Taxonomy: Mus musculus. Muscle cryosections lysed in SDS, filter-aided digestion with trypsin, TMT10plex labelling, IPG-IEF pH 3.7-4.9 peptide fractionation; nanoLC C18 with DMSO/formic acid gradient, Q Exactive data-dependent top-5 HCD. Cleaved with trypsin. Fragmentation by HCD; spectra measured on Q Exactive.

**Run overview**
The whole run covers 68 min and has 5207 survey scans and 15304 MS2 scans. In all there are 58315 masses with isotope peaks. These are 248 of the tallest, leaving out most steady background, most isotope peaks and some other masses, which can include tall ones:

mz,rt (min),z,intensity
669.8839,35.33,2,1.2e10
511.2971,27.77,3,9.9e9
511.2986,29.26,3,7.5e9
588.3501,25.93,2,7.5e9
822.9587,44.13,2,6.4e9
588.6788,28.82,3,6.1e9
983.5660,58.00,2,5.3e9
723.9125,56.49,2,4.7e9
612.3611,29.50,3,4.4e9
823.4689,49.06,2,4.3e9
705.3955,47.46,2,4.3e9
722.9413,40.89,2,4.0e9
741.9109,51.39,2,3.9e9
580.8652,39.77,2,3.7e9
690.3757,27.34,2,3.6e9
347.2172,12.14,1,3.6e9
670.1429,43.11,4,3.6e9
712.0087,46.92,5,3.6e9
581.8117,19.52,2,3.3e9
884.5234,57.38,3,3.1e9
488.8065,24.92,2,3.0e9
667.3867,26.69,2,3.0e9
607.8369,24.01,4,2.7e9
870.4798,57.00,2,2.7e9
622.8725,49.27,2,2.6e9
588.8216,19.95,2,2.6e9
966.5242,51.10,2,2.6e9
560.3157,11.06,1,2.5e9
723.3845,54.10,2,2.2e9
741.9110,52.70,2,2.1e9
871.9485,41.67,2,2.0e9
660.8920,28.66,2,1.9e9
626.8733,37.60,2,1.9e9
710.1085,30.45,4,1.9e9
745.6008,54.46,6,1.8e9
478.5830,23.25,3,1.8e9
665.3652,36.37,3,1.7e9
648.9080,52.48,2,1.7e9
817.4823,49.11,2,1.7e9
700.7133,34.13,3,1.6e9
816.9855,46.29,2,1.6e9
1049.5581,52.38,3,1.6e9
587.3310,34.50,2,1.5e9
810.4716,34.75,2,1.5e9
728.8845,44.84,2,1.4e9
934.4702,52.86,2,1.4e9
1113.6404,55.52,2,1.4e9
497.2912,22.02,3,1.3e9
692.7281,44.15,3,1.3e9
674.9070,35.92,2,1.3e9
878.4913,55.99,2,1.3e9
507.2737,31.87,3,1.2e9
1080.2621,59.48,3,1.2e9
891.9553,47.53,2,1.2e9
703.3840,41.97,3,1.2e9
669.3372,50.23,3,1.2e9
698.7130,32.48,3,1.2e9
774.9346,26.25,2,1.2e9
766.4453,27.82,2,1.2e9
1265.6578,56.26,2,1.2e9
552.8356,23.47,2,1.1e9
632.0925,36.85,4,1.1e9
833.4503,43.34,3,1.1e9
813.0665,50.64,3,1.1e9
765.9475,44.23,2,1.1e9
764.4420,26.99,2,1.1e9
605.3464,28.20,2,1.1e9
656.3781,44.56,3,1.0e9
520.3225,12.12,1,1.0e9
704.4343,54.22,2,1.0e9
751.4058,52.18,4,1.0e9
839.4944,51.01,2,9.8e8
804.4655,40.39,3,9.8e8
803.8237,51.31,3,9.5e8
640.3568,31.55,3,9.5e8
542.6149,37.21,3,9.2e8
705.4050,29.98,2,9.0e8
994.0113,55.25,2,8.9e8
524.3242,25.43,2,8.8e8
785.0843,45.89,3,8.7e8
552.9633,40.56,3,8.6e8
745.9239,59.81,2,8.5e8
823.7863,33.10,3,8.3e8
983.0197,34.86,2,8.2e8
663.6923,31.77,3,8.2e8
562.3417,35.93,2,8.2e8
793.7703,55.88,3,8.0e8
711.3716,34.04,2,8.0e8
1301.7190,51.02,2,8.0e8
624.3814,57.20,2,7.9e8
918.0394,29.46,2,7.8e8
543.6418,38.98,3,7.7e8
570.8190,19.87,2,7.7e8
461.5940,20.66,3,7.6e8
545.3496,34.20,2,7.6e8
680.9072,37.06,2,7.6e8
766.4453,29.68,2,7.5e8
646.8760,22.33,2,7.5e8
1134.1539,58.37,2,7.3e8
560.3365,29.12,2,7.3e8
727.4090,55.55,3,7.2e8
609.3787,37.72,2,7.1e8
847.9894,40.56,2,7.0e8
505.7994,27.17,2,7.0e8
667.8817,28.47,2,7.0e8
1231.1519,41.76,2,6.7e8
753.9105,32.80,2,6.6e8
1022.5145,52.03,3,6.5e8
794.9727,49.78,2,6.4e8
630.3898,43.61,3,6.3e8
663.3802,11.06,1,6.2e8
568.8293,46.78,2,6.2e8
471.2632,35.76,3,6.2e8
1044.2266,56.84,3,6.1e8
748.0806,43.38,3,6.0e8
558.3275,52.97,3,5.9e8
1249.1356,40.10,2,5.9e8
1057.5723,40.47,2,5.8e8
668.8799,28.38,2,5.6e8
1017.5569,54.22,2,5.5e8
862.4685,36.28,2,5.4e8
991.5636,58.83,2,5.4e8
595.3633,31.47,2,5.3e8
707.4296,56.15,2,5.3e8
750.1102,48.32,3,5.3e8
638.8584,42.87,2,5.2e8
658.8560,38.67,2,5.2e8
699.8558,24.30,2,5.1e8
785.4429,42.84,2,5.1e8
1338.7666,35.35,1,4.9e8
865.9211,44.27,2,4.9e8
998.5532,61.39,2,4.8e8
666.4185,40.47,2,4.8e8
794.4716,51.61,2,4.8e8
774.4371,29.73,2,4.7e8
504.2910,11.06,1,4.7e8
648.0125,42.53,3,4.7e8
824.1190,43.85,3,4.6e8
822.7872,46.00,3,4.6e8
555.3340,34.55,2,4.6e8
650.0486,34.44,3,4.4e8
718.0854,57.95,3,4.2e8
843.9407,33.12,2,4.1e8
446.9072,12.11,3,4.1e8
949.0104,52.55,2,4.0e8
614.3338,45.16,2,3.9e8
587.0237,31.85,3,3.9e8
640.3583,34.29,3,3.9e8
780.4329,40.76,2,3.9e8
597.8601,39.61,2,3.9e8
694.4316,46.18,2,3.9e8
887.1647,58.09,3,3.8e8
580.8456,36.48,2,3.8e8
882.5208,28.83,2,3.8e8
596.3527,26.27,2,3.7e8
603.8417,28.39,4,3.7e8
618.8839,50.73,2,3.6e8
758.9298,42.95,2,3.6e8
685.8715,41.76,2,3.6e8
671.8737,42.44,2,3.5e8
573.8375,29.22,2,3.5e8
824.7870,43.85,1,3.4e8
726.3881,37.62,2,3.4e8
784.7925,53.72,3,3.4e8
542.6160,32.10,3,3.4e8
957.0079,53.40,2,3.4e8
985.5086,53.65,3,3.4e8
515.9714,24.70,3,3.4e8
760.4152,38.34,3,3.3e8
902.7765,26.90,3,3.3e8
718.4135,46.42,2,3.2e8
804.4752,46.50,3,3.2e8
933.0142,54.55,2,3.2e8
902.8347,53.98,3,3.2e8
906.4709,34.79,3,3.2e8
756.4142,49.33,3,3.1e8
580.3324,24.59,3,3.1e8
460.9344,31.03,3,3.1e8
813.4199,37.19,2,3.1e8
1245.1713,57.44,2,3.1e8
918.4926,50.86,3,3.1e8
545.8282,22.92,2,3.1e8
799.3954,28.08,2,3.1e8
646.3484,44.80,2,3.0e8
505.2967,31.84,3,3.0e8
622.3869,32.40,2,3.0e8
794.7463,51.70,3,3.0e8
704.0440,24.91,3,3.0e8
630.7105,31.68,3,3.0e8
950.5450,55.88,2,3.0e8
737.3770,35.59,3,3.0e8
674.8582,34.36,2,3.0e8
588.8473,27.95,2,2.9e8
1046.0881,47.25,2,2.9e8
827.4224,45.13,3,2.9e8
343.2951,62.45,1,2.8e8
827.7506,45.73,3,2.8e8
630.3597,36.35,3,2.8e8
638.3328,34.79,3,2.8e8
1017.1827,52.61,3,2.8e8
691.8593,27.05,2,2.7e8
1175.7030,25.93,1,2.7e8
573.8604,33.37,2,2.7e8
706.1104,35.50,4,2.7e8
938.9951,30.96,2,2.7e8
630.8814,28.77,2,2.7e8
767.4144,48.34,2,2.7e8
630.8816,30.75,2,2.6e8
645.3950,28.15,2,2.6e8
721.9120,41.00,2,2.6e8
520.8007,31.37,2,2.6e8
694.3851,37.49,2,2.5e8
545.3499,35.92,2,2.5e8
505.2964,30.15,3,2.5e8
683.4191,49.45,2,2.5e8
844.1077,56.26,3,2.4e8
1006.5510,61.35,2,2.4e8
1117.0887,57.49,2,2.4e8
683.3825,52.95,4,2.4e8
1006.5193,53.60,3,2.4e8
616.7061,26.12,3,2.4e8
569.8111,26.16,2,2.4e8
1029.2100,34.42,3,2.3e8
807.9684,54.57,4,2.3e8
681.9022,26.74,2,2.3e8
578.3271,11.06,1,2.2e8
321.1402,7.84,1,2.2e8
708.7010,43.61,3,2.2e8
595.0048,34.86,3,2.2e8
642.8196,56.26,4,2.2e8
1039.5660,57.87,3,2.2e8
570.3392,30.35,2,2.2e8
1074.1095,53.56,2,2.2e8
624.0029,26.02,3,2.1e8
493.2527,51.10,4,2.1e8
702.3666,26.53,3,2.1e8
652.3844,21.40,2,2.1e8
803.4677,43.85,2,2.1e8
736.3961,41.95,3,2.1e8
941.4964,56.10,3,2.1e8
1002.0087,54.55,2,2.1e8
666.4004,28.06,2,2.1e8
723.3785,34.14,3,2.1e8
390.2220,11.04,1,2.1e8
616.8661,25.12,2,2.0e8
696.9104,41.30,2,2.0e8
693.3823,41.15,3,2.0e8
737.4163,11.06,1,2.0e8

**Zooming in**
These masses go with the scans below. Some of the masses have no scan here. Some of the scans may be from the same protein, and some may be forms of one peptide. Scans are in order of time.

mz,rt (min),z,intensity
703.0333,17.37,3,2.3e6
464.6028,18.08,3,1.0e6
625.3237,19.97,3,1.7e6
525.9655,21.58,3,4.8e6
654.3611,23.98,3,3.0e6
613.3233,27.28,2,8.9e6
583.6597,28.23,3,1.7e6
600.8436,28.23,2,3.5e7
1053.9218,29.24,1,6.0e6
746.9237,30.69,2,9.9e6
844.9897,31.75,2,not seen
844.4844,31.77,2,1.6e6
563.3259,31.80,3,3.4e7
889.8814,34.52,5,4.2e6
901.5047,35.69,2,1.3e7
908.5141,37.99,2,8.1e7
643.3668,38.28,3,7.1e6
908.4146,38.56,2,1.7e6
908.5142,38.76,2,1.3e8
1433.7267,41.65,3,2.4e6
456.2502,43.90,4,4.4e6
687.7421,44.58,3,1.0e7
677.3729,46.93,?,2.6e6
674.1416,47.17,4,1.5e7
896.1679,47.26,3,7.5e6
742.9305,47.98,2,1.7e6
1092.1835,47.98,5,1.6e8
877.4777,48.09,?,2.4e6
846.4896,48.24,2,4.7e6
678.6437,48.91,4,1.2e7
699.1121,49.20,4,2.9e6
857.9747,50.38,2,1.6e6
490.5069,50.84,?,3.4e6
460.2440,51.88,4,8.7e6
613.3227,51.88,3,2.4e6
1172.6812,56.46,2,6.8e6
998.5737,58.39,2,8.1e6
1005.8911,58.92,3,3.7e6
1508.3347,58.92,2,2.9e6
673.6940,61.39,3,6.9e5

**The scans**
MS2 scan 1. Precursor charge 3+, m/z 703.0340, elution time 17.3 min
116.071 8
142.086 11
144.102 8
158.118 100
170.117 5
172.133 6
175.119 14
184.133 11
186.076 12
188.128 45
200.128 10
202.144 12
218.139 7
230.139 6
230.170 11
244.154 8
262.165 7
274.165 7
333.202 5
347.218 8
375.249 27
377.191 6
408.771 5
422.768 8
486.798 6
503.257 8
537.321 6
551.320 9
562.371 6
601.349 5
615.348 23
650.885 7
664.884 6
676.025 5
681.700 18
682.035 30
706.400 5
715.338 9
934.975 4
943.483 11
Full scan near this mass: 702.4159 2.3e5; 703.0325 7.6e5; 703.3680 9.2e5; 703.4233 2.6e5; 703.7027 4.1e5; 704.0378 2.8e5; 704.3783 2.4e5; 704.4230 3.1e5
Fragment ions:
precursor-CH4SO+++ iso1 682.035
b6++ 615.348
precursor-CH4SO+++ 681.700
y1 175.119
intact tag 230.170
b5++ 551.320
y6-CH4SO 715.338
b3++ 422.768
y4 503.257
b7++ 664.884
b4++ 486.798
First choice: (tmt)-QK(tmt)EQEQVM(ox)EAQER
Estimated probability: 0.85
Also possible: something else - 0.15

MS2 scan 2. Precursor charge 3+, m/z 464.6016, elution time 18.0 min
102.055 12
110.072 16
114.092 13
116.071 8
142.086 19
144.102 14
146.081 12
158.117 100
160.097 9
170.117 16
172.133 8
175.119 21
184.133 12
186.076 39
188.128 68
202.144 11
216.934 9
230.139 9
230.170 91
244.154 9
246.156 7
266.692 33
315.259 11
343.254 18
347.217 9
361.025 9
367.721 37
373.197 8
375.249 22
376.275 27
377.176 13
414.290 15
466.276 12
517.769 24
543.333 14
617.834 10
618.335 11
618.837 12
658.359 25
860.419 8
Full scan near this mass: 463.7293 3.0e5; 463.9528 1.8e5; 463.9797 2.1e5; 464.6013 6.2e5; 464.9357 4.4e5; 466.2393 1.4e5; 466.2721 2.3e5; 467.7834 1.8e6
Fragment ions:
intact tag 230.170
y4++ 367.721
y2++ 266.692
y1 376.275
b4 658.359
b1 343.254
b2 414.290
b3 543.333
Imm-E 102.055
a1 315.259
b6 860.419
First choice: (tmt)-IAEDSDRK(tmt)
Estimated probability: 0.99

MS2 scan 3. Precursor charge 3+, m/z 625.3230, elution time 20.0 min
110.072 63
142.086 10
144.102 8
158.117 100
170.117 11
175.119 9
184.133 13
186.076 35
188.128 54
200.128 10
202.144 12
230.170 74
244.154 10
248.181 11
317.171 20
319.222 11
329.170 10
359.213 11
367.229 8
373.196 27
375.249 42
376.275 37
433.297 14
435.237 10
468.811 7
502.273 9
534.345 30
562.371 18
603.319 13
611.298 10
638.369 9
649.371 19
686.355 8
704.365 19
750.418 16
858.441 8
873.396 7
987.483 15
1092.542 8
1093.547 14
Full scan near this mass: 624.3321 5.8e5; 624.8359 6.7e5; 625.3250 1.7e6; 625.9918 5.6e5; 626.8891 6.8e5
Fragment ions:
intact tag 230.170
Imm-H 110.072
y1 376.275
y3 534.345
y4 649.371
b4 704.365
y5 750.418
b7 987.483
y2 433.297
b3 603.319
b1 359.213
y6-H2O++ 435.237
b2 502.273
b4-H2O 686.355
b6 858.441
First choice: (tmt)-EE(me)TTPGEHTDTGK(tmt)
Estimated probability: 0.85
Also possible: something else - 0.15

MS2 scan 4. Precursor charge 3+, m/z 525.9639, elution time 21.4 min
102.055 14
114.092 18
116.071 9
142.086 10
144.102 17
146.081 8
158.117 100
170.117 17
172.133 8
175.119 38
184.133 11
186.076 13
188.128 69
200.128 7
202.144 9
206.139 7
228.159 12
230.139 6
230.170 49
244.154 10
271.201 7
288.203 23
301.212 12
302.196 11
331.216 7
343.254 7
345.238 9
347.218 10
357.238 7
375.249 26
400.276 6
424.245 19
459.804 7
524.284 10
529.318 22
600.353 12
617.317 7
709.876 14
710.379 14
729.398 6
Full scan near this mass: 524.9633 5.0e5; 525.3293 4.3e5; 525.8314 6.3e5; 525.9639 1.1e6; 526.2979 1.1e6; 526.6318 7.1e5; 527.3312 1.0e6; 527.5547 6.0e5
Fragment ions:
intact tag 230.170
y1 175.119
b3 529.318
y5++ 424.245
Imm-E 102.055
b4 600.353
y7++ 524.284
y9++ 617.317
y3++ 331.216
b1 343.254
b5 729.398
b2 400.276
First choice: (tmt)-LGEAEGEK(tmt)ER
Estimated probability: 0.99

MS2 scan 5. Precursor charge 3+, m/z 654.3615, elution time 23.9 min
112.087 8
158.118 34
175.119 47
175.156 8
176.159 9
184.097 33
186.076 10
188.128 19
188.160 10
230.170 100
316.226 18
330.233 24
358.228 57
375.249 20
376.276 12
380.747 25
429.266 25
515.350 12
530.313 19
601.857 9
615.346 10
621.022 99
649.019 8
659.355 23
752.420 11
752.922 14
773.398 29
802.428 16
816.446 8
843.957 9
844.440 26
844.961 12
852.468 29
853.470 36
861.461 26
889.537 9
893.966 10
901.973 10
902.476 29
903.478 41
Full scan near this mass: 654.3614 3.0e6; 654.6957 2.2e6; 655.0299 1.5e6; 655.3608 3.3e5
Fragment ions:
intact tag 230.170
b1 358.228
y1 175.119
b5 773.398
b6 844.440
y4++ 380.747
b2 429.266
a1 330.233
b4 659.355
b3 530.313
y3++ 316.226
y11++ 802.428
y2-NH3 515.350
y5 889.537
a6 816.446
Imm-R-NH3 112.087
First choice: (tmt)-QATENAK(succ)EEVK(tmt)R
Estimated probability: 0.90

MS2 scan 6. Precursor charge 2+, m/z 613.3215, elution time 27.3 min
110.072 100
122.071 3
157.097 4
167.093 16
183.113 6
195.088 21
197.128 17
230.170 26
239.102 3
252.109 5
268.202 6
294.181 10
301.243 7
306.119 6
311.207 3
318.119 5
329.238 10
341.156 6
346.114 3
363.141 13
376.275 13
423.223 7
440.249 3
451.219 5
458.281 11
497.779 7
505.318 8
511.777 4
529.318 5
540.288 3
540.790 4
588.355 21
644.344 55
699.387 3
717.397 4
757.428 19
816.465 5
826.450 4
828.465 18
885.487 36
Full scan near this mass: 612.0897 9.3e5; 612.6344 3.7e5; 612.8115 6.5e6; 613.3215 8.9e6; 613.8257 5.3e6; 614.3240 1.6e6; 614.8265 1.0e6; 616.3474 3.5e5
Fragment ions:
Imm-H 110.072
b4 644.344
b7 885.487
intact tag 230.170
int GH 195.088
b5 757.428
b6 828.465
int GH-CO 167.093
b2 458.281
b1 329.238
a1 301.243
y3 341.156
int GHG 252.109
b3 529.318
b8++ 511.777
b9++ iso1 540.790
b9++ 540.288
First choice: (tmt)-VEADLAGHGQ
Estimated probability: 0.90
Also possible: (tmt)-VEADIAGHGQ - 0.05
Mass alone cannot separate the I and L versions.

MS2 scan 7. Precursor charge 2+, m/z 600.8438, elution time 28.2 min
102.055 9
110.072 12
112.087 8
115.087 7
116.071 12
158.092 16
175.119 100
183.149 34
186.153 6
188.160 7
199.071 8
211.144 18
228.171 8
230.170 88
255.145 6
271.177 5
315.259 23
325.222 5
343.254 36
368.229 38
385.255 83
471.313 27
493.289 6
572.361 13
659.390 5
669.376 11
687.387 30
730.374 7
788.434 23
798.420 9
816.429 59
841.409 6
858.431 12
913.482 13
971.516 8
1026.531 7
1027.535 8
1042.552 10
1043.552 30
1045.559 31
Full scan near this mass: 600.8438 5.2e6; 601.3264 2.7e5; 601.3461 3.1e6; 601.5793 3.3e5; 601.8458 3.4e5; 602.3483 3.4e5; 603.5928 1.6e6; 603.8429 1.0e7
Fragment ions:
y1 175.119
intact tag 230.170
y3 385.255
b5 816.429
y3-NH3 368.229
b1 343.254
int PI-CO 183.149
b4 687.387
b2 471.313
a5 788.434
a1 315.259
int PI 211.144
y1-NH3 158.092
b6 913.482
a3 572.361
y7 858.431
b4-H2O 669.376
b5-H2O 798.420
Imm-E 102.055
Imm-R-NH3 112.087
y6 730.374
y7-NH3 841.409
y2-NH3 271.177
a4 659.390
First choice: (tmt)-LQESEPIR
Estimated probability: 0.99

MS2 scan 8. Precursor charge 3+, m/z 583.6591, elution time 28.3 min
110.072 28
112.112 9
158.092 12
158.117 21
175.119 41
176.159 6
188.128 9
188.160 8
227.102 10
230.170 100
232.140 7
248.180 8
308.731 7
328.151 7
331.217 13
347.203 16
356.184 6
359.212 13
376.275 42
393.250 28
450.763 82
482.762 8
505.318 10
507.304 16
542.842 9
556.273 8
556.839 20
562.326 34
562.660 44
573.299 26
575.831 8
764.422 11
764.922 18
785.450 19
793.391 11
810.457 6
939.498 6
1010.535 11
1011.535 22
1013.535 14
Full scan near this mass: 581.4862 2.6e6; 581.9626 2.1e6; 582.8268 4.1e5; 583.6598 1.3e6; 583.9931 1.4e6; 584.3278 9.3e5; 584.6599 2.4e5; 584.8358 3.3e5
Fragment ions:
intact tag 230.170
precursor-CH4SO+++ iso1 562.660
y1 175.119
precursor-CH4SO+++ 562.326
y5 573.299
y7 785.450
y3 347.203
y1-NH3 158.092
b4++ 482.762
y5-NH3 556.273
First choice: (tmt)-M(ox)K(tmt)DDLVPETAR
Estimated probability: 0.90

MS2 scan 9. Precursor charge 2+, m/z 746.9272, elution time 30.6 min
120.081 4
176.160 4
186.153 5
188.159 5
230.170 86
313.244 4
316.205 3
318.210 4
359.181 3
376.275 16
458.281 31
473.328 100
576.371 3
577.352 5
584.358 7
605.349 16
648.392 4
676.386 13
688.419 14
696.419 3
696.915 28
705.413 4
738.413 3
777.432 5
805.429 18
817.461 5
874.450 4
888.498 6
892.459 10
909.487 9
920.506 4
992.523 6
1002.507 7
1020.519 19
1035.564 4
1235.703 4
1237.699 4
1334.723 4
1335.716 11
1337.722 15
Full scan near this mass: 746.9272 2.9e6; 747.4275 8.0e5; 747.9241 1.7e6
Fragment ions:
y2 473.328
intact tag 230.170
b1 458.281
b6 1020.519
b4 805.429
y1 376.275
b2 605.349
y4 688.419
b3 676.386
b5 892.459
y3-NH3 584.358
b6-H2O 1002.507
a6 992.523
y6 888.498
a4 777.432
a2 577.352
y5 817.461
a3 648.392
b5-H2O 874.450
y7 1035.564
Imm-F 120.081
precursor-NH3++ 738.413
First choice: (tmt)-K(succ)FAESQPK(tmt)
Estimated probability: 0.90

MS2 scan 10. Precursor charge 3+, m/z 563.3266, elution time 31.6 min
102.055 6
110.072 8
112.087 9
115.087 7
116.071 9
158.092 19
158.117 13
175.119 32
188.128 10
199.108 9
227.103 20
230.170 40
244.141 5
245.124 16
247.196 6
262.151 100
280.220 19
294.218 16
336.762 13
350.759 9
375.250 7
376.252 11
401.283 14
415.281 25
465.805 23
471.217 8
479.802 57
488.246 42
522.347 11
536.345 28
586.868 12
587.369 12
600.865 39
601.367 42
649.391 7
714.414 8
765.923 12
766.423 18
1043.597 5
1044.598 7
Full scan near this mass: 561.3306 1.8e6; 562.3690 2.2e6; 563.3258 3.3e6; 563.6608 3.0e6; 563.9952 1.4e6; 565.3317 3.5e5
Fragment ions:
y2 262.151
b4++ 479.802
y4 488.246
b6++ iso1 601.367
intact tag 230.170
b6++ 600.865
y1 175.119
b5++ 536.345
b3++ 415.281
int EP 227.103
y1-NH3 158.092
b1++ 294.218
y2-NH3 245.124
Imm-R-NH3 112.087
int EP-CO 199.108
b2++ 350.759
y4-NH3 471.217
b7++ 649.391
Imm-E 102.055
y2-H2O 244.141
First choice: (tmt)-K(tmt)LEELEPESR
Estimated probability: 0.99

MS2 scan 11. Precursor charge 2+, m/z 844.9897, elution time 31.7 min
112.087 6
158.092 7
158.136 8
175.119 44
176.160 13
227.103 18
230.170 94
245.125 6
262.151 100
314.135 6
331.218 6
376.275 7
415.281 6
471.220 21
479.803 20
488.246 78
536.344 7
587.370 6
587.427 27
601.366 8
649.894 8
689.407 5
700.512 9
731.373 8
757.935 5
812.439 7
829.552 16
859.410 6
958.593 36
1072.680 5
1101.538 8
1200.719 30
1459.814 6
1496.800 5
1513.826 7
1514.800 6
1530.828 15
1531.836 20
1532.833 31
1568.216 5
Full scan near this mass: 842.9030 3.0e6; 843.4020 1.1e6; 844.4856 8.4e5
Fragment ions:
y2 262.151
intact tag 230.170
y4 488.246
y1 175.119
b4 958.593
b6 1200.719
b1 587.427
y4-NH3 471.220
int EP 227.103
b3 829.552
b2 700.512
y9 1101.538
b5++ 536.344
y1-NH3 158.092
y7 859.410
y2-NH3 245.125
int PES 314.135
Imm-R-NH3 112.087
First choice: (tmt)-K(tmt)LEELEPESR via the M+1 peak
Estimated probability: 0.99

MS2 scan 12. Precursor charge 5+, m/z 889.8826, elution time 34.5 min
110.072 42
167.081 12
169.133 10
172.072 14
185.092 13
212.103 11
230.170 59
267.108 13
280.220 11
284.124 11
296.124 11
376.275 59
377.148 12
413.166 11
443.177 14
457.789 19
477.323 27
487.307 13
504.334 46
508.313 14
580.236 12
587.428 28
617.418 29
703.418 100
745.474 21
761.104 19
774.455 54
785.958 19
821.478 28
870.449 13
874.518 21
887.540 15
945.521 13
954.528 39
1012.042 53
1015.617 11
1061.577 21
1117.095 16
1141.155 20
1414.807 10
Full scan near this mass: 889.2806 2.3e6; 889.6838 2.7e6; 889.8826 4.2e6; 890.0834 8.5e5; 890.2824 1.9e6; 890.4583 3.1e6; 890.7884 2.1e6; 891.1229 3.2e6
Fragment ions:
y4 703.418
intact tag 230.170
y1 376.275
y5 774.455
Imm-H 110.072
b1 587.428
y2 477.323
b14++ 1141.155
b14+++ 761.104
b4++ 457.789
y6 887.540
int EESP 443.177
b5++ 508.313
int SP 185.092
int EH 267.108
int K(tmt)E 487.307
int PSEEH 580.236
int SP-H2O 167.081
int EPG 284.124
int EPGE 413.166
b5 1015.617
First choice: (tmt)-K(tmt)PTETPPVK(tmt)ETQQEPGEESPVPSEEHLAPETK(tmt) via the M+3 peak
Estimated probability: 0.90

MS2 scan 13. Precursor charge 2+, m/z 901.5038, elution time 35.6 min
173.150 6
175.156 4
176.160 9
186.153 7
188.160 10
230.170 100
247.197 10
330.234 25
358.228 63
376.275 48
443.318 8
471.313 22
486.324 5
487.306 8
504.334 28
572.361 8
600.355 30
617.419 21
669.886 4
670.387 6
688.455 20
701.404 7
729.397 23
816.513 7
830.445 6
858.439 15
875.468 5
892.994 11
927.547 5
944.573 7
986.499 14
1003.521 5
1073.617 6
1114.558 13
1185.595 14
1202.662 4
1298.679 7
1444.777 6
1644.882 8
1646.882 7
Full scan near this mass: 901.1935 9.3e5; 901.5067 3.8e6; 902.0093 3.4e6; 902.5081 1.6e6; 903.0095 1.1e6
Fragment ions:
intact tag 230.170
b1 358.228
y1 376.275
b3 600.355
y2 504.334
a1 330.234
b4 729.397
b2 471.313
y3 617.419
y4 688.455
b5 858.439
b6 986.499
b8 1185.595
b7 1114.558
precursor-NH3++ 892.994
a2 443.318
y2-NH3 487.306
a3 572.361
a4 701.404
b9 1298.679
y6 944.573
y5 816.513
a5 830.445
y7 1073.617
y10 1444.777
y2-H2O 486.324
y6-NH3 927.547
y8 1202.662
First choice: (tmt)-QLEEEQQALQK(tmt)
Estimated probability: 0.99

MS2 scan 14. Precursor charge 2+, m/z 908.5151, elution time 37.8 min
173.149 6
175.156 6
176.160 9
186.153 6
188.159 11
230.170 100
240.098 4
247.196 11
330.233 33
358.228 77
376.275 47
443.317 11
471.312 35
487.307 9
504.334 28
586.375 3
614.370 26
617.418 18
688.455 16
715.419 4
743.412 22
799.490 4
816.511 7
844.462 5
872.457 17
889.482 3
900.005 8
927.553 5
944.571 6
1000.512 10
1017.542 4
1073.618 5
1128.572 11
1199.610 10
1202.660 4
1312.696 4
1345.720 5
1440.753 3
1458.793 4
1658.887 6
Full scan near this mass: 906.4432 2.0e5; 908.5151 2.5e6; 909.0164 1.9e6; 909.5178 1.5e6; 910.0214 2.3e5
Relative to scan 13, this peptide measures about 14.02 Da heavier. The peaks in common include scan 13's y1, y2, y3, y4, y5, y6, y7 and y8. Shifted by that mass: scan 13's b3 to 614.370, b4 to 743.412, b5 to 872.457, b6 to 1000.512, b7 to 1128.572.
Fragment ions:
intact tag 230.170
b1 358.228
y1 376.275
b2 471.312
a1 330.233
y2 504.334
b3 614.370
b4 743.412
y3 617.418
b5 872.457
y4 688.455
a2 443.317
b7 1128.572
b6 1000.512
b8 1199.610
y2-NH3 487.307
precursor-NH3++ 900.005
y5 816.511
y6 944.571
y7 1073.618
y6-NH3 927.553
y9 1345.720
a5 844.462
b9 1312.696
y10 1458.793
y8 1202.660
y5-NH3 799.490
a4 715.419
b10 1440.753
a3 586.375
First choice: (tmt)-QLE(me)EEQQALQK(tmt)
Estimated probability: 0.90

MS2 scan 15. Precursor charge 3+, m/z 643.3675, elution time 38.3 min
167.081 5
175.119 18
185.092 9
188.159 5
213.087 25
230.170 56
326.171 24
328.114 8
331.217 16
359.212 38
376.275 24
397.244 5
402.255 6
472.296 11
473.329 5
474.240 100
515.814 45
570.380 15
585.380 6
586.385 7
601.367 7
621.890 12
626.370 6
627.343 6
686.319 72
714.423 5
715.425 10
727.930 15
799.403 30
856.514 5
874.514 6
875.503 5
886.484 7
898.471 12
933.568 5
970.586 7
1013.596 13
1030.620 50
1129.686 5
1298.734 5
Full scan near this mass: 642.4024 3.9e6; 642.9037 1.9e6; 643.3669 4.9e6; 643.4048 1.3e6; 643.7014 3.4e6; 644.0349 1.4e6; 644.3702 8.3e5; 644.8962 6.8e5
Fragment ions:
b2 474.240
b4 686.319
intact tag 230.170
y7 1030.620
y7++ 515.814
b1 359.212
b5 799.403
int DP 213.087
int PN(deam)L 326.171
y1 175.119
a1 331.217
y11++ 727.930
y7-NH3 1013.596
b6 898.471
y9++ 621.890
int PS 185.092
int DPN(deam) 328.114
y6 933.568
y8 1129.686
int PS-H2O 167.081
int LVPS 397.244
int PSISNK(tmt) 856.514
First choice: (tmt)-EDPN(deam)LVPSISNK(tmt)R
Estimated probability: 0.98

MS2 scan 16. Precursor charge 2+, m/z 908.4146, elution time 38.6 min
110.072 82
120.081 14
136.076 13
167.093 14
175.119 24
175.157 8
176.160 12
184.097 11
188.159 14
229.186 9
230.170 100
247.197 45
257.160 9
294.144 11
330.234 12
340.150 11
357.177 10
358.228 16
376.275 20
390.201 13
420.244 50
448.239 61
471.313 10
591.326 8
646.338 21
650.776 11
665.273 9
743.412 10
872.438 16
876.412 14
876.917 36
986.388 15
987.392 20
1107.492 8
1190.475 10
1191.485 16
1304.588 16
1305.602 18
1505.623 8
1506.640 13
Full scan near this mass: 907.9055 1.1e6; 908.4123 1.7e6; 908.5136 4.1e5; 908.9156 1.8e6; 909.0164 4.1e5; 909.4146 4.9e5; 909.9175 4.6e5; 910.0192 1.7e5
Fragment ions:
intact tag 230.170
b1 448.239
a1 420.244
y1 175.119
b3 646.338
y11-CH4SO iso1 1305.602
b5 872.438
y11-CH4SO 1304.588
precursor-CH4SO++ 876.412
Imm-Y 136.076
y5-CH4SO 591.326
First choice: (tmt)-W(diox)PTPEC(cam)EM(ox)VAYR
Estimated probability: 0.40
Also possible: something else - 0.60

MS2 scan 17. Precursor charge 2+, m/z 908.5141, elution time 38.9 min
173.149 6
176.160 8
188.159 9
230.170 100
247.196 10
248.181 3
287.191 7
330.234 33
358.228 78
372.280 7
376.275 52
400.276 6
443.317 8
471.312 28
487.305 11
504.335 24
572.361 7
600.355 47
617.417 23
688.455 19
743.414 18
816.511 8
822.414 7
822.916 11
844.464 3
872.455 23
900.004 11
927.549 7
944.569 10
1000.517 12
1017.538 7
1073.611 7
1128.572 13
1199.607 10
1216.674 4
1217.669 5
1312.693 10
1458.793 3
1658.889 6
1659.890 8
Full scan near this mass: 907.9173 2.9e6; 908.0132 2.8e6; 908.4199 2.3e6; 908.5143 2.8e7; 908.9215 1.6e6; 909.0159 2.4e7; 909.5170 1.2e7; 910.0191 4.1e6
Same precursor as scan 14. A modification may sit on another residue here, which would move the fragments between the two sites. Shared peaks include that scan's y1, y2, y3, y4, y5, y6, y7 and y10.
Fragment ions:
intact tag 230.170
b1 358.228
y1 376.275
b3 600.355
a1 330.234
b2 471.312
y2 504.335
b5 872.455
y3 617.417
y4 688.455
b4 743.414
b7 1128.572
b6 1000.517
y2-NH3 487.305
precursor-NH3++ 900.004
y6 944.569
b9 1312.693
b8 1199.607
y5 816.511
a2 443.317
a3 572.361
y7 1073.611
y6-NH3 927.549
y8 iso1 1217.669
y8 1216.674
y10 1458.793
a5 844.464
First choice: (tmt)-QLEE(me)EQQALQK(tmt)
Estimated probability: 0.90

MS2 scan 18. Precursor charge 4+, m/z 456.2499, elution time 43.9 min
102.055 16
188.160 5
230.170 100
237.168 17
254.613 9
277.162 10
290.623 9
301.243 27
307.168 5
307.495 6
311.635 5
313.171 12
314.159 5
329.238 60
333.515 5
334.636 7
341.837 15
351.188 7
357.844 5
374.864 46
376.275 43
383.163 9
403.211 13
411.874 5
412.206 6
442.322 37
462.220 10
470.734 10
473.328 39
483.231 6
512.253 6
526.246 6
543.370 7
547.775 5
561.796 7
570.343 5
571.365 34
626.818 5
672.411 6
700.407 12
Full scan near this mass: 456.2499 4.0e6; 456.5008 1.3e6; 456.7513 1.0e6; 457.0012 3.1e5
Fragment ions: none made
First choice: not identified

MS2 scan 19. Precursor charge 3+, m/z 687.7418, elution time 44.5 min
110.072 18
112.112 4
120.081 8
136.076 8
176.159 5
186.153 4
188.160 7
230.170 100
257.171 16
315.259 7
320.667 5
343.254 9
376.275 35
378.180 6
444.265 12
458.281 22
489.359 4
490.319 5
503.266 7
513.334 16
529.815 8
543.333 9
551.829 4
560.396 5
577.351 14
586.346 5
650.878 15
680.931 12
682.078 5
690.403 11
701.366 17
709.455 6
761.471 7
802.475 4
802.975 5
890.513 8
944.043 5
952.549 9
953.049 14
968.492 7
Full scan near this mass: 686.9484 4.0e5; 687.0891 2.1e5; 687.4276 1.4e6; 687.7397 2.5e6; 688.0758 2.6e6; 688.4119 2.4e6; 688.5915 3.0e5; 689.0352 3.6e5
Fragment ions:
intact tag 230.170
y1 376.275
b2 458.281
b4 701.366
b7++ 650.878
y3 577.351
y8++ 680.931
b1 343.254
b5++ 529.815
y6 890.513
a1 315.259
y5 761.471
y10++ iso1 802.975
y2 490.319
y10++ 802.475
First choice: (tmt)-LDQDK(tmt)IEALSNK(tmt)
Estimated probability: 0.99

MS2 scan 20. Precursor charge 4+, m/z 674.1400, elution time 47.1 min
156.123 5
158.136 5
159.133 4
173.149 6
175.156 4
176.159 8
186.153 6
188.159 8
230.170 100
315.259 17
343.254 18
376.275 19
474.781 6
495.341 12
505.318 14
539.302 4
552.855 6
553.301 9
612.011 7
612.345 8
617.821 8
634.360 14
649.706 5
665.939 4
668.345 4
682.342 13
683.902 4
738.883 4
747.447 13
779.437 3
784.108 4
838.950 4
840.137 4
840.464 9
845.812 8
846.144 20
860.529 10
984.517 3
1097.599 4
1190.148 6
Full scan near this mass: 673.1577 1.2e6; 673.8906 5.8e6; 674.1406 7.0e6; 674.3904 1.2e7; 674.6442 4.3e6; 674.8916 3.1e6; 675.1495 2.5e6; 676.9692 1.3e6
Fragment ions:
intact tag 230.170
y1 376.275
y2 505.318
y3 634.360
b7++ 682.342
y4 747.447
y5 860.529
b5++ 553.301
b9+++ iso1 612.345
b6++ 617.821
b9+++ 612.011
b10+++ 649.706
b8++ 738.883
y7++ 665.939
First choice: (tmt)-ED(-h2o)K(tmt)YEEEIK(tmt)LLEEK(tmt)
Estimated probability: 0.65
Also possible: (tmt)-E(-h2o)DK(tmt)YEEEIK(tmt)LLEEK(tmt) - 0.10; (tmt)-EDK(tmt)YE(-h2o)EEIK(tmt)LLEEK(tmt) - 0.10; something else - 0.15
The site of the modification is ambiguous.

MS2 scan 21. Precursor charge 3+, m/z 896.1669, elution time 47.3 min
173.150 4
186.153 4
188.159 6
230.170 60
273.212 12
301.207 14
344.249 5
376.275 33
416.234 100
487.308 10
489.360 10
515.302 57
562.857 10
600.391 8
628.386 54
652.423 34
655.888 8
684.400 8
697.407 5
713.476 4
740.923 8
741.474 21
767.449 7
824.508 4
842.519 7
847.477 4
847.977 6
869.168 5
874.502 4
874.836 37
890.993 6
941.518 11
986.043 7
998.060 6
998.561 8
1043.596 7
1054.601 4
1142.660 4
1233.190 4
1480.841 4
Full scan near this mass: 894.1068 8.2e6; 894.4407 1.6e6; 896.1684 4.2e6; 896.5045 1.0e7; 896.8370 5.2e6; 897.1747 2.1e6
Fragment ions:
b2 416.234
intact tag 230.170
b3 515.302
b4 628.386
precursor-CH4SO+++ 874.836
y3 652.423
y1 376.275
b5 741.474
b1 301.207
a1 273.212
y5++ 562.857
y2 489.360
a3 487.308
a4 600.391
y7++ 655.888
b6 842.519
y4 767.449
b9 1043.596
a5 713.476
b6-H2O 824.508
b10 1142.660
y9-CH4SO 1480.841
First choice: (tmt)-ADVIITSGGVSM(ox)GEK(tmt)DYLK(tmt)
Estimated probability: 0.99

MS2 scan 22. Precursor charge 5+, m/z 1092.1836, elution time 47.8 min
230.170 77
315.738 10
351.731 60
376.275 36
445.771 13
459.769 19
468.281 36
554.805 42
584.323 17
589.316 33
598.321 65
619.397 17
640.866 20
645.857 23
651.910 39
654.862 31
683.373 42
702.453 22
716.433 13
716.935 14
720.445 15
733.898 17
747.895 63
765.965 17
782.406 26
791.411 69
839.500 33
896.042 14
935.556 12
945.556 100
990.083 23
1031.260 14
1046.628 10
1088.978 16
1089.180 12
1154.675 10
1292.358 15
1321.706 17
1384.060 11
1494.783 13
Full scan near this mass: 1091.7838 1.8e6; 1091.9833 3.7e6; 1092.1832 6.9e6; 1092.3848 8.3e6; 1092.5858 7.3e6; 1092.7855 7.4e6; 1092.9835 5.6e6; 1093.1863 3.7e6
Fragment ions:
intact tag 230.170
y1 376.275
b12 1494.783
b7 935.556
First choice: (tmt)-SAIFSVTYPSPDIFLVVK(tmt)LEK(tmt)VLQQGDISEC(cam)C(cam)EPYM(ox)VMK(tmt) via the M+3 peak
Estimated probability: 0.25
Also possible: (tmt)-SAIFSVTYPSPDIFLVVK(tmt)LEK(tmt)VLQQGDISEC(cam)C(cam)EPYMVM(ox)K(tmt) via the M+3 peak - 0.20; (tmt)-SAIFSVTYPSPDIFLVVK(tmt)LEK(tmt)VLQQ(deam)GDISEC(cam)C(cam)EPYM(ox)VMK(tmt) via the M+2 peak - 0.05; (tmt)-SAIFSVTYPSPDIFLVVK(tmt)LEK(tmt)VLQ(deam)QGDISEC(cam)C(cam)EPYM(ox)VMK(tmt) via the M+2 peak - 0.05; something else - 0.45

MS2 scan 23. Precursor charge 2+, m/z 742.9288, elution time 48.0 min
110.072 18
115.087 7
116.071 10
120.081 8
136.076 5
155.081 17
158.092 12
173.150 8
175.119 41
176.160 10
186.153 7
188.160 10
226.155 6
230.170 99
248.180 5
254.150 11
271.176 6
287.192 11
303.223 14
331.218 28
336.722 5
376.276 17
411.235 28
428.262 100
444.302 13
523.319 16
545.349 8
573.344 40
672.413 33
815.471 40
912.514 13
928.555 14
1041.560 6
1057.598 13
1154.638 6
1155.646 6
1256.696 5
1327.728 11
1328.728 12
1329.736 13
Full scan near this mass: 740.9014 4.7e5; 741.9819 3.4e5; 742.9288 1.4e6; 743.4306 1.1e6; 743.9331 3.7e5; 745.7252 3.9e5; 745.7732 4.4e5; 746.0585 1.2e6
Fragment ions:
y4 428.262
intact tag 230.170
y1 175.119
b3 573.344
b5 815.471
b4 672.413
b1 331.218
y4-NH3 411.235
int PG 155.081
a1 303.223
b6 928.555
b7 1057.598
b2 444.302
y8 912.514
y1-NH3 158.092
int PGV 254.150
a3 545.349
y9 1041.560
First choice: (tmt)-TLEVE(me)IEPGVR
Estimated probability: 0.90

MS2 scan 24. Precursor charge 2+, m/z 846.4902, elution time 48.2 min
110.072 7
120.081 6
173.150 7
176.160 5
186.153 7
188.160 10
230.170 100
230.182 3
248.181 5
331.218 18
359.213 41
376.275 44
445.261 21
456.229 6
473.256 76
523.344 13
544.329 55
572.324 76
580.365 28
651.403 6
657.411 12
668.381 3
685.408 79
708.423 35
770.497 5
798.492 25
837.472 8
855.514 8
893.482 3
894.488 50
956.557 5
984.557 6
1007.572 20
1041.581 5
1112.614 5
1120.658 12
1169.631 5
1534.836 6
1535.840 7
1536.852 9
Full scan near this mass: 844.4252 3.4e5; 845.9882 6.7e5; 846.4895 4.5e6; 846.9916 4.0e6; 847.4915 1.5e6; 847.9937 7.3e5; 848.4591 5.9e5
Fragment ions:
intact tag 230.170
b4 685.408
b2 473.256
b3 572.324
a3 544.329
y7 894.488
y1 376.275
b1 359.213
y5 708.423
y3 580.365
b5 798.492
a2 445.261
y8 1007.572
a1 331.218
y2 523.344
y9 1120.658
a4 657.411
y6 837.472
b6 855.514
b7 984.557
y4 651.403
b2-NH3 456.229
Imm-F 120.081
a5 770.497
a7 956.557
b9 1112.614
b8 1041.581
b10 1169.631
b4-NH3 668.381
First choice: (tmt)-ENVLIGEGAGFK(tmt)
Estimated probability: 0.99

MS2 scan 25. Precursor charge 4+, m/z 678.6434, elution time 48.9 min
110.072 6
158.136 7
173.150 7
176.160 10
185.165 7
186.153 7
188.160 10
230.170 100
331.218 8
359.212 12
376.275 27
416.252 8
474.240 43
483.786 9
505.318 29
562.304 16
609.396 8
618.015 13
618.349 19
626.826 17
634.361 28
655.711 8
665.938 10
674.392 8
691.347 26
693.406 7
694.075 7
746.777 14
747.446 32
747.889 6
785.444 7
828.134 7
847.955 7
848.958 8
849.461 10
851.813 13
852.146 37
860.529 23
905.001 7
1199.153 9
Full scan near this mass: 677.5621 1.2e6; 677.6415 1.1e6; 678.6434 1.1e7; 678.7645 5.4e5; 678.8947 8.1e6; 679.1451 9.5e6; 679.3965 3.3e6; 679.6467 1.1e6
Fragment ions:
intact tag 230.170
b2 474.240
y4 747.446
y2 505.318
y3 634.361
y1 376.275
b7++ 691.347
y5 860.529
b9+++ iso1 618.349
b6++ 626.826
b5++ 562.304
y12+++ 746.777
b9+++ 618.015
b1 359.212
y7++ 665.938
b10+++ 655.711
precursor-NH3++++ 674.392
y6++ 609.396
b3++ 416.252
a1 331.218
b11+++ 693.406
b8++ 747.889
First choice: (tmt)-EDK(tmt)YEEEIK(tmt)LLEEK(tmt)
Estimated probability: 0.99

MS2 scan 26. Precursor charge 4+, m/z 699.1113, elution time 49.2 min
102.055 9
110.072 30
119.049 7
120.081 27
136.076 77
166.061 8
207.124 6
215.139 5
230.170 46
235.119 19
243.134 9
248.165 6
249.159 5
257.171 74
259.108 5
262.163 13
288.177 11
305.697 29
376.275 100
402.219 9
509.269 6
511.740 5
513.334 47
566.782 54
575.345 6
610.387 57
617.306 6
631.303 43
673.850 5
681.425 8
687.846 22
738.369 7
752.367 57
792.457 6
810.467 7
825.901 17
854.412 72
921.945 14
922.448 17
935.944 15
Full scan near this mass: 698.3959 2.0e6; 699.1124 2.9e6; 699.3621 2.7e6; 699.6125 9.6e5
Fragment ions:
y1 376.275
Imm-Y 136.076
y2++ 257.171
b12++ 854.412
y3 610.387
b10++ 752.367
b7++ 566.782
y2 513.334
intact tag 230.170
b8++ 631.303
Imm-H 110.072
y3++ 305.697
Imm-F 120.081
b9++ 687.846
int PH 235.119
b11++ 825.901
b13++ 935.944
b2 402.219
int EI 243.134
Imm-E 102.055
y4 681.425
y5 810.467
int PH-CO 207.124
b6++ 509.269
y5-H2O 792.457
int EI-CO 215.139
First choice: (tmt)-GDRW(diox)IQDEIEFGYIEAPHK(tmt)
Estimated probability: 0.85
Also possible: something else - 0.15

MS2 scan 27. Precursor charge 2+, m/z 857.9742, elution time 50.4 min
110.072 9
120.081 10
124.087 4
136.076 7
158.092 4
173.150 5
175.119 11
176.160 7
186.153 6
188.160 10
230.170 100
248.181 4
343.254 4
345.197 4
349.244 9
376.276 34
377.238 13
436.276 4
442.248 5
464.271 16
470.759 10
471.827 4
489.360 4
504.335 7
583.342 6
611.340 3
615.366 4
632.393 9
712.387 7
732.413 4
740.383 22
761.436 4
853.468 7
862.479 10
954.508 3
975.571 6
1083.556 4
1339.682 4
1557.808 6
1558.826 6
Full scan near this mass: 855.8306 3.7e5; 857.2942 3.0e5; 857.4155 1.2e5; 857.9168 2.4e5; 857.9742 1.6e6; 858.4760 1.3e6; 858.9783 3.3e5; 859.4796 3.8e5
Fragment ions:
intact tag 230.170
y1 376.276
b4 740.383
b2 464.271
b1 377.238
Imm-F 120.081
y5 862.479
y3 632.393
a1 349.244
b5 853.468
a4 712.387
y2 504.335
a3 583.342
y6 975.571
b7 1083.556
y3-NH3 615.366
y4 761.436
b9 1339.682
a2 436.276
b3 611.340
b6 954.508
First choice: (tmt)-FSFELTEQQK(tmt)
Estimated probability: 0.99

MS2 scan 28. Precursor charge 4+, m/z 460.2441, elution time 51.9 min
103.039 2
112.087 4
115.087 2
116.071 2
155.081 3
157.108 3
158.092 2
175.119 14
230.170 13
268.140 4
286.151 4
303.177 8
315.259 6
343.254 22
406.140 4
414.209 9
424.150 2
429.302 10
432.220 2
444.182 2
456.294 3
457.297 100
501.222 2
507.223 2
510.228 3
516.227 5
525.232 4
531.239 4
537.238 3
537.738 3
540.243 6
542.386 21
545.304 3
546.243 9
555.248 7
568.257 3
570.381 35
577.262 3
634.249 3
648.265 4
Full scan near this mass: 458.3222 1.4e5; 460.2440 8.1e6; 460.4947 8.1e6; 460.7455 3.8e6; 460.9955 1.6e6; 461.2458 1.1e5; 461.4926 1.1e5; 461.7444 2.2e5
Fragment ions:
b2 457.297
b3 570.381
b1 343.254
a3 542.386
y1 175.119
intact tag 230.170
a2 429.302
y3-H2O 414.209
y2 303.177
a1 315.259
Imm-R-NH3 112.087
y2-NH3 286.151
y1-H2O 157.108
y4 545.304
y1-NH3 158.092
y3 432.220
First choice: (tmt)-LNLAPTVTSELEQR + a calcium ion in place of two protons (+37.947 Da) (site open)
Estimated probability: 0.90

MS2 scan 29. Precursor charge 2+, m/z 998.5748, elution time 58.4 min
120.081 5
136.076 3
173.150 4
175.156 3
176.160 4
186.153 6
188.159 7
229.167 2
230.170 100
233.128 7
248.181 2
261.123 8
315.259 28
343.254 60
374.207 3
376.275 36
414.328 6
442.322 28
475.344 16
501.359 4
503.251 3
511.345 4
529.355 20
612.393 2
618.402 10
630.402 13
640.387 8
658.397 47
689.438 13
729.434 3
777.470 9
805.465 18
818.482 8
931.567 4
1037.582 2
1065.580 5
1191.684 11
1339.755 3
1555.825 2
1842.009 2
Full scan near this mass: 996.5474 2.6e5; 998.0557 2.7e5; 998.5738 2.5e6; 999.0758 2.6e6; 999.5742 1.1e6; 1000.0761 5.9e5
Fragment ions:
intact tag 230.170
b1 343.254
b4 658.397
y1 376.275
a1 315.259
b2 442.322
b3 529.355
b5 805.465
y2 475.344
a4 630.402
y4 689.438
y8 1191.684
y3 618.402
a5 777.470
b4-H2O 640.387
y5 818.482
int PY 261.123
int PY-CO 233.128
a2 414.328
b7 1065.580
Imm-F 120.081
b3-H2O 511.345
y6 931.567
a3 501.359
Imm-Y 136.076
int PYI 374.207
int PYIE 503.251
a7 1037.582
First choice: (tmt)-LVSEFPYIEAE(me)VK(tmt)
Estimated probability: 0.90

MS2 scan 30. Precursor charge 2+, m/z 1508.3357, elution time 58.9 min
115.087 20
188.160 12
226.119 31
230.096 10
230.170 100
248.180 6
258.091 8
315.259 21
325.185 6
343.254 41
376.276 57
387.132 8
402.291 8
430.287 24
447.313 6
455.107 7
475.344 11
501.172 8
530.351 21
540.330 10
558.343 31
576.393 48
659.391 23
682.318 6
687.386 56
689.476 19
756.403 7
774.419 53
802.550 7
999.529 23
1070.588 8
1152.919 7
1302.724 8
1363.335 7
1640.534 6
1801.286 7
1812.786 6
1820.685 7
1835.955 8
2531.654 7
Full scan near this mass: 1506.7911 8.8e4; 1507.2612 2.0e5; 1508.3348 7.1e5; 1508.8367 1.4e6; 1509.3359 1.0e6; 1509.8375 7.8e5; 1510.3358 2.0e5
Fragment ions:
intact tag 230.170
y1 376.276
b4 687.386
b5 774.419
y3 576.393
b1 343.254
b3 558.343
int PQ 226.119
b2 430.287
a4 659.391
b7 999.529
a3 530.351
a1 315.259
y4 689.476
y2 475.344
int PC(cam)-CO 230.096
b3-H2O 540.330
y9 1302.724
int PC(cam)EN 501.172
a2 402.291
int PC(cam) 258.091
int PC(cam)E 387.132
b5-H2O 756.403
int PQV 325.185
First choice: (tmt)-LSQESPQVLLNQFPC(cam)ENLLTVK(tmt)
Estimated probability: 0.99

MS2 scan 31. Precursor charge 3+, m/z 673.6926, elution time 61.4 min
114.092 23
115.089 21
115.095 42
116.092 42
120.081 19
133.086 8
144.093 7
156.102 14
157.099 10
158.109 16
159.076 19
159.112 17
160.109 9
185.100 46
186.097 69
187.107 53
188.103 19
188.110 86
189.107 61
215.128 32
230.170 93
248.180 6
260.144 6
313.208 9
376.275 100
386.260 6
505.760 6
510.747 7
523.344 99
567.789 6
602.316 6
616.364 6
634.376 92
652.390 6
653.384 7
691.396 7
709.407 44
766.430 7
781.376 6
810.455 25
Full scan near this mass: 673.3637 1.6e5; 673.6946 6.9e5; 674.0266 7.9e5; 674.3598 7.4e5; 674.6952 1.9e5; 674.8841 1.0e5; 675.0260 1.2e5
Fragment ions: none made
First choice: not identified

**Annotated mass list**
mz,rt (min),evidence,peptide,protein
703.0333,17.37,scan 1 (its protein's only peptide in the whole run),(tmt)-QK(tmt)EQEQVM(ox)EAQER,Gbp3 (rests on one peptide)
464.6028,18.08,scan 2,(tmt)-IAEDSDRK(tmt),Tpm2
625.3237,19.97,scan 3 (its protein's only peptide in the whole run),(tmt)-EE(me)TTPGEHTDTGK(tmt),Rcsd1 (rests on one peptide)
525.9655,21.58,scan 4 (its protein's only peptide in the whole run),(tmt)-LGEAEGEK(tmt)ER,Cep131 (rests on one peptide)
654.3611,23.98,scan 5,(tmt)-QATENAK(succ)EEVK(tmt)R,Eef1g
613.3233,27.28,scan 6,(tmt)-VEADLAGHGQ,Mb
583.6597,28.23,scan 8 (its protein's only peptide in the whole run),(tmt)-M(ox)K(tmt)DDLVPETAR,Zfp512b (rests on one peptide)
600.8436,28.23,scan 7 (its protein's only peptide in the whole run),(tmt)-LQESEPIR,Pecam1 (rests on one peptide)
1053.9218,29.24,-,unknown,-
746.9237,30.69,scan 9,(tmt)-K(succ)FAESQPK(tmt),Eef1g
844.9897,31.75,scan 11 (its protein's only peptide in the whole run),(tmt)-K(tmt)LEELEPESR via the M+1 peak,Mrpl54 (rests on one peptide)
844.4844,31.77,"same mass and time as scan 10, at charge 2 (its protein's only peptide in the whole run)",(tmt)-K(tmt)LEELEPESR,Mrpl54 (rests on one peptide)
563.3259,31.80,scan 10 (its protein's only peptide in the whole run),(tmt)-K(tmt)LEELEPESR,Mrpl54 (rests on one peptide)
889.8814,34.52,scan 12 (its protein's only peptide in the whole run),(tmt)-K(tmt)PTETPPVK(tmt)ETQQEPGEESPVPSEEHLAPETK(tmt) via the M+3 peak,Tacc2 (rests on one peptide)
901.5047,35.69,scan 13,(tmt)-QLEEEQQALQK(tmt),Tpm2
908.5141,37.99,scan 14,(tmt)-QLE(me)EEQQALQK(tmt),Tpm2
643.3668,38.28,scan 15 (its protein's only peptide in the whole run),(tmt)-EDPN(deam)LVPSISNK(tmt)R,Cox5b (rests on one peptide)
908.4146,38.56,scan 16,(tmt)-W(diox)PTPEC(cam)EM(ox)VAYR (only a guess),"Zyg11b, if the peptide is right"
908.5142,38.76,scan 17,(tmt)-QLEE(me)EQQALQK(tmt),Tpm2
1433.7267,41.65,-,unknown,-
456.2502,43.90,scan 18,unknown,-
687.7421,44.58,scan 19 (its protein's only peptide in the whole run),(tmt)-LDQDK(tmt)IEALSNK(tmt),Traf2 (rests on one peptide)
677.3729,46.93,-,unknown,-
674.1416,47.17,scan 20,(tmt)-ED(-h2o)K(tmt)YEEEIK(tmt)LLEEK(tmt) (site uncertain),Tpm2
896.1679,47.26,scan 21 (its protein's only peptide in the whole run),(tmt)-ADVIITSGGVSM(ox)GEK(tmt)DYLK(tmt),Gphn (rests on one peptide)
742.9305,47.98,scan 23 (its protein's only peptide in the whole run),(tmt)-TLEVE(me)IEPGVR,Dnajb11 (rests on one peptide)
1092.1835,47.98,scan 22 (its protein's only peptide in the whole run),(tmt)-SAIFSVTYPSPDIFLVVK(tmt)LEK(tmt)VLQQGDISEC(cam)C(cam)EPYM(ox)VMK(tmt) via the M+3 peak (only a guess),"Dock6, if the peptide is right (rests on one peptide)"
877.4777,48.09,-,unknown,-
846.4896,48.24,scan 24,(tmt)-ENVLIGEGAGFK(tmt),Acadm
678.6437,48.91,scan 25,(tmt)-EDK(tmt)YEEEIK(tmt)LLEEK(tmt),Tpm2
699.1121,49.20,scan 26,(tmt)-GDRW(diox)IQDEIEFGYIEAPHK(tmt),Padi2
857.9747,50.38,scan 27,(tmt)-FSFELTEQQK(tmt),Acadm
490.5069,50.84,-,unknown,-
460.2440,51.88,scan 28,"(tmt)-LNLAPTVTSELEQR and a calcium ion in place of two protons (+37.947 Da), position not fixed by the fragments",Cmya5
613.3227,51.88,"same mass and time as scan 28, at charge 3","(tmt)-LNLAPTVTSELEQR and a calcium ion in place of two protons (+37.947 Da), position not fixed by the fragments",Cmya5
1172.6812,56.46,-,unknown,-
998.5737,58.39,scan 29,(tmt)-LVSEFPYIEAE(me)VK(tmt),Gpd2
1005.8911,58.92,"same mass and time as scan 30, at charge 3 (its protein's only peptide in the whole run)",(tmt)-LSQESPQVLLNQFPC(cam)ENLLTVK(tmt),Ttll12 (rests on one peptide)
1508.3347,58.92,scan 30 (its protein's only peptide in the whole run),(tmt)-LSQESPQVLLNQFPC(cam)ENLLTVK(tmt),Ttll12 (rests on one peptide)
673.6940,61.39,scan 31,unknown,-

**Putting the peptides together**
- Scans 2, 13, 14, 17, 20 and 25: 3 peptides of Tropomyosin beta chain (Tpm2, P58774). These scans cover residues 38-48, 154-161 and 218-231 of its 284 residues.
- Scans 5 and 9: 2 peptides of Elongation factor 1-gamma (Eef1g, Q9D8N0). These scans cover residues 126-137 and 220-227 of its 437 residues.
- Scans 24 and 27: 2 peptides of Medium-chain specific acyl-CoA dehydrogenase, mitochondrial (Acadm, P45952). These scans cover residues 37-46 and 260-271 of its 421 residues.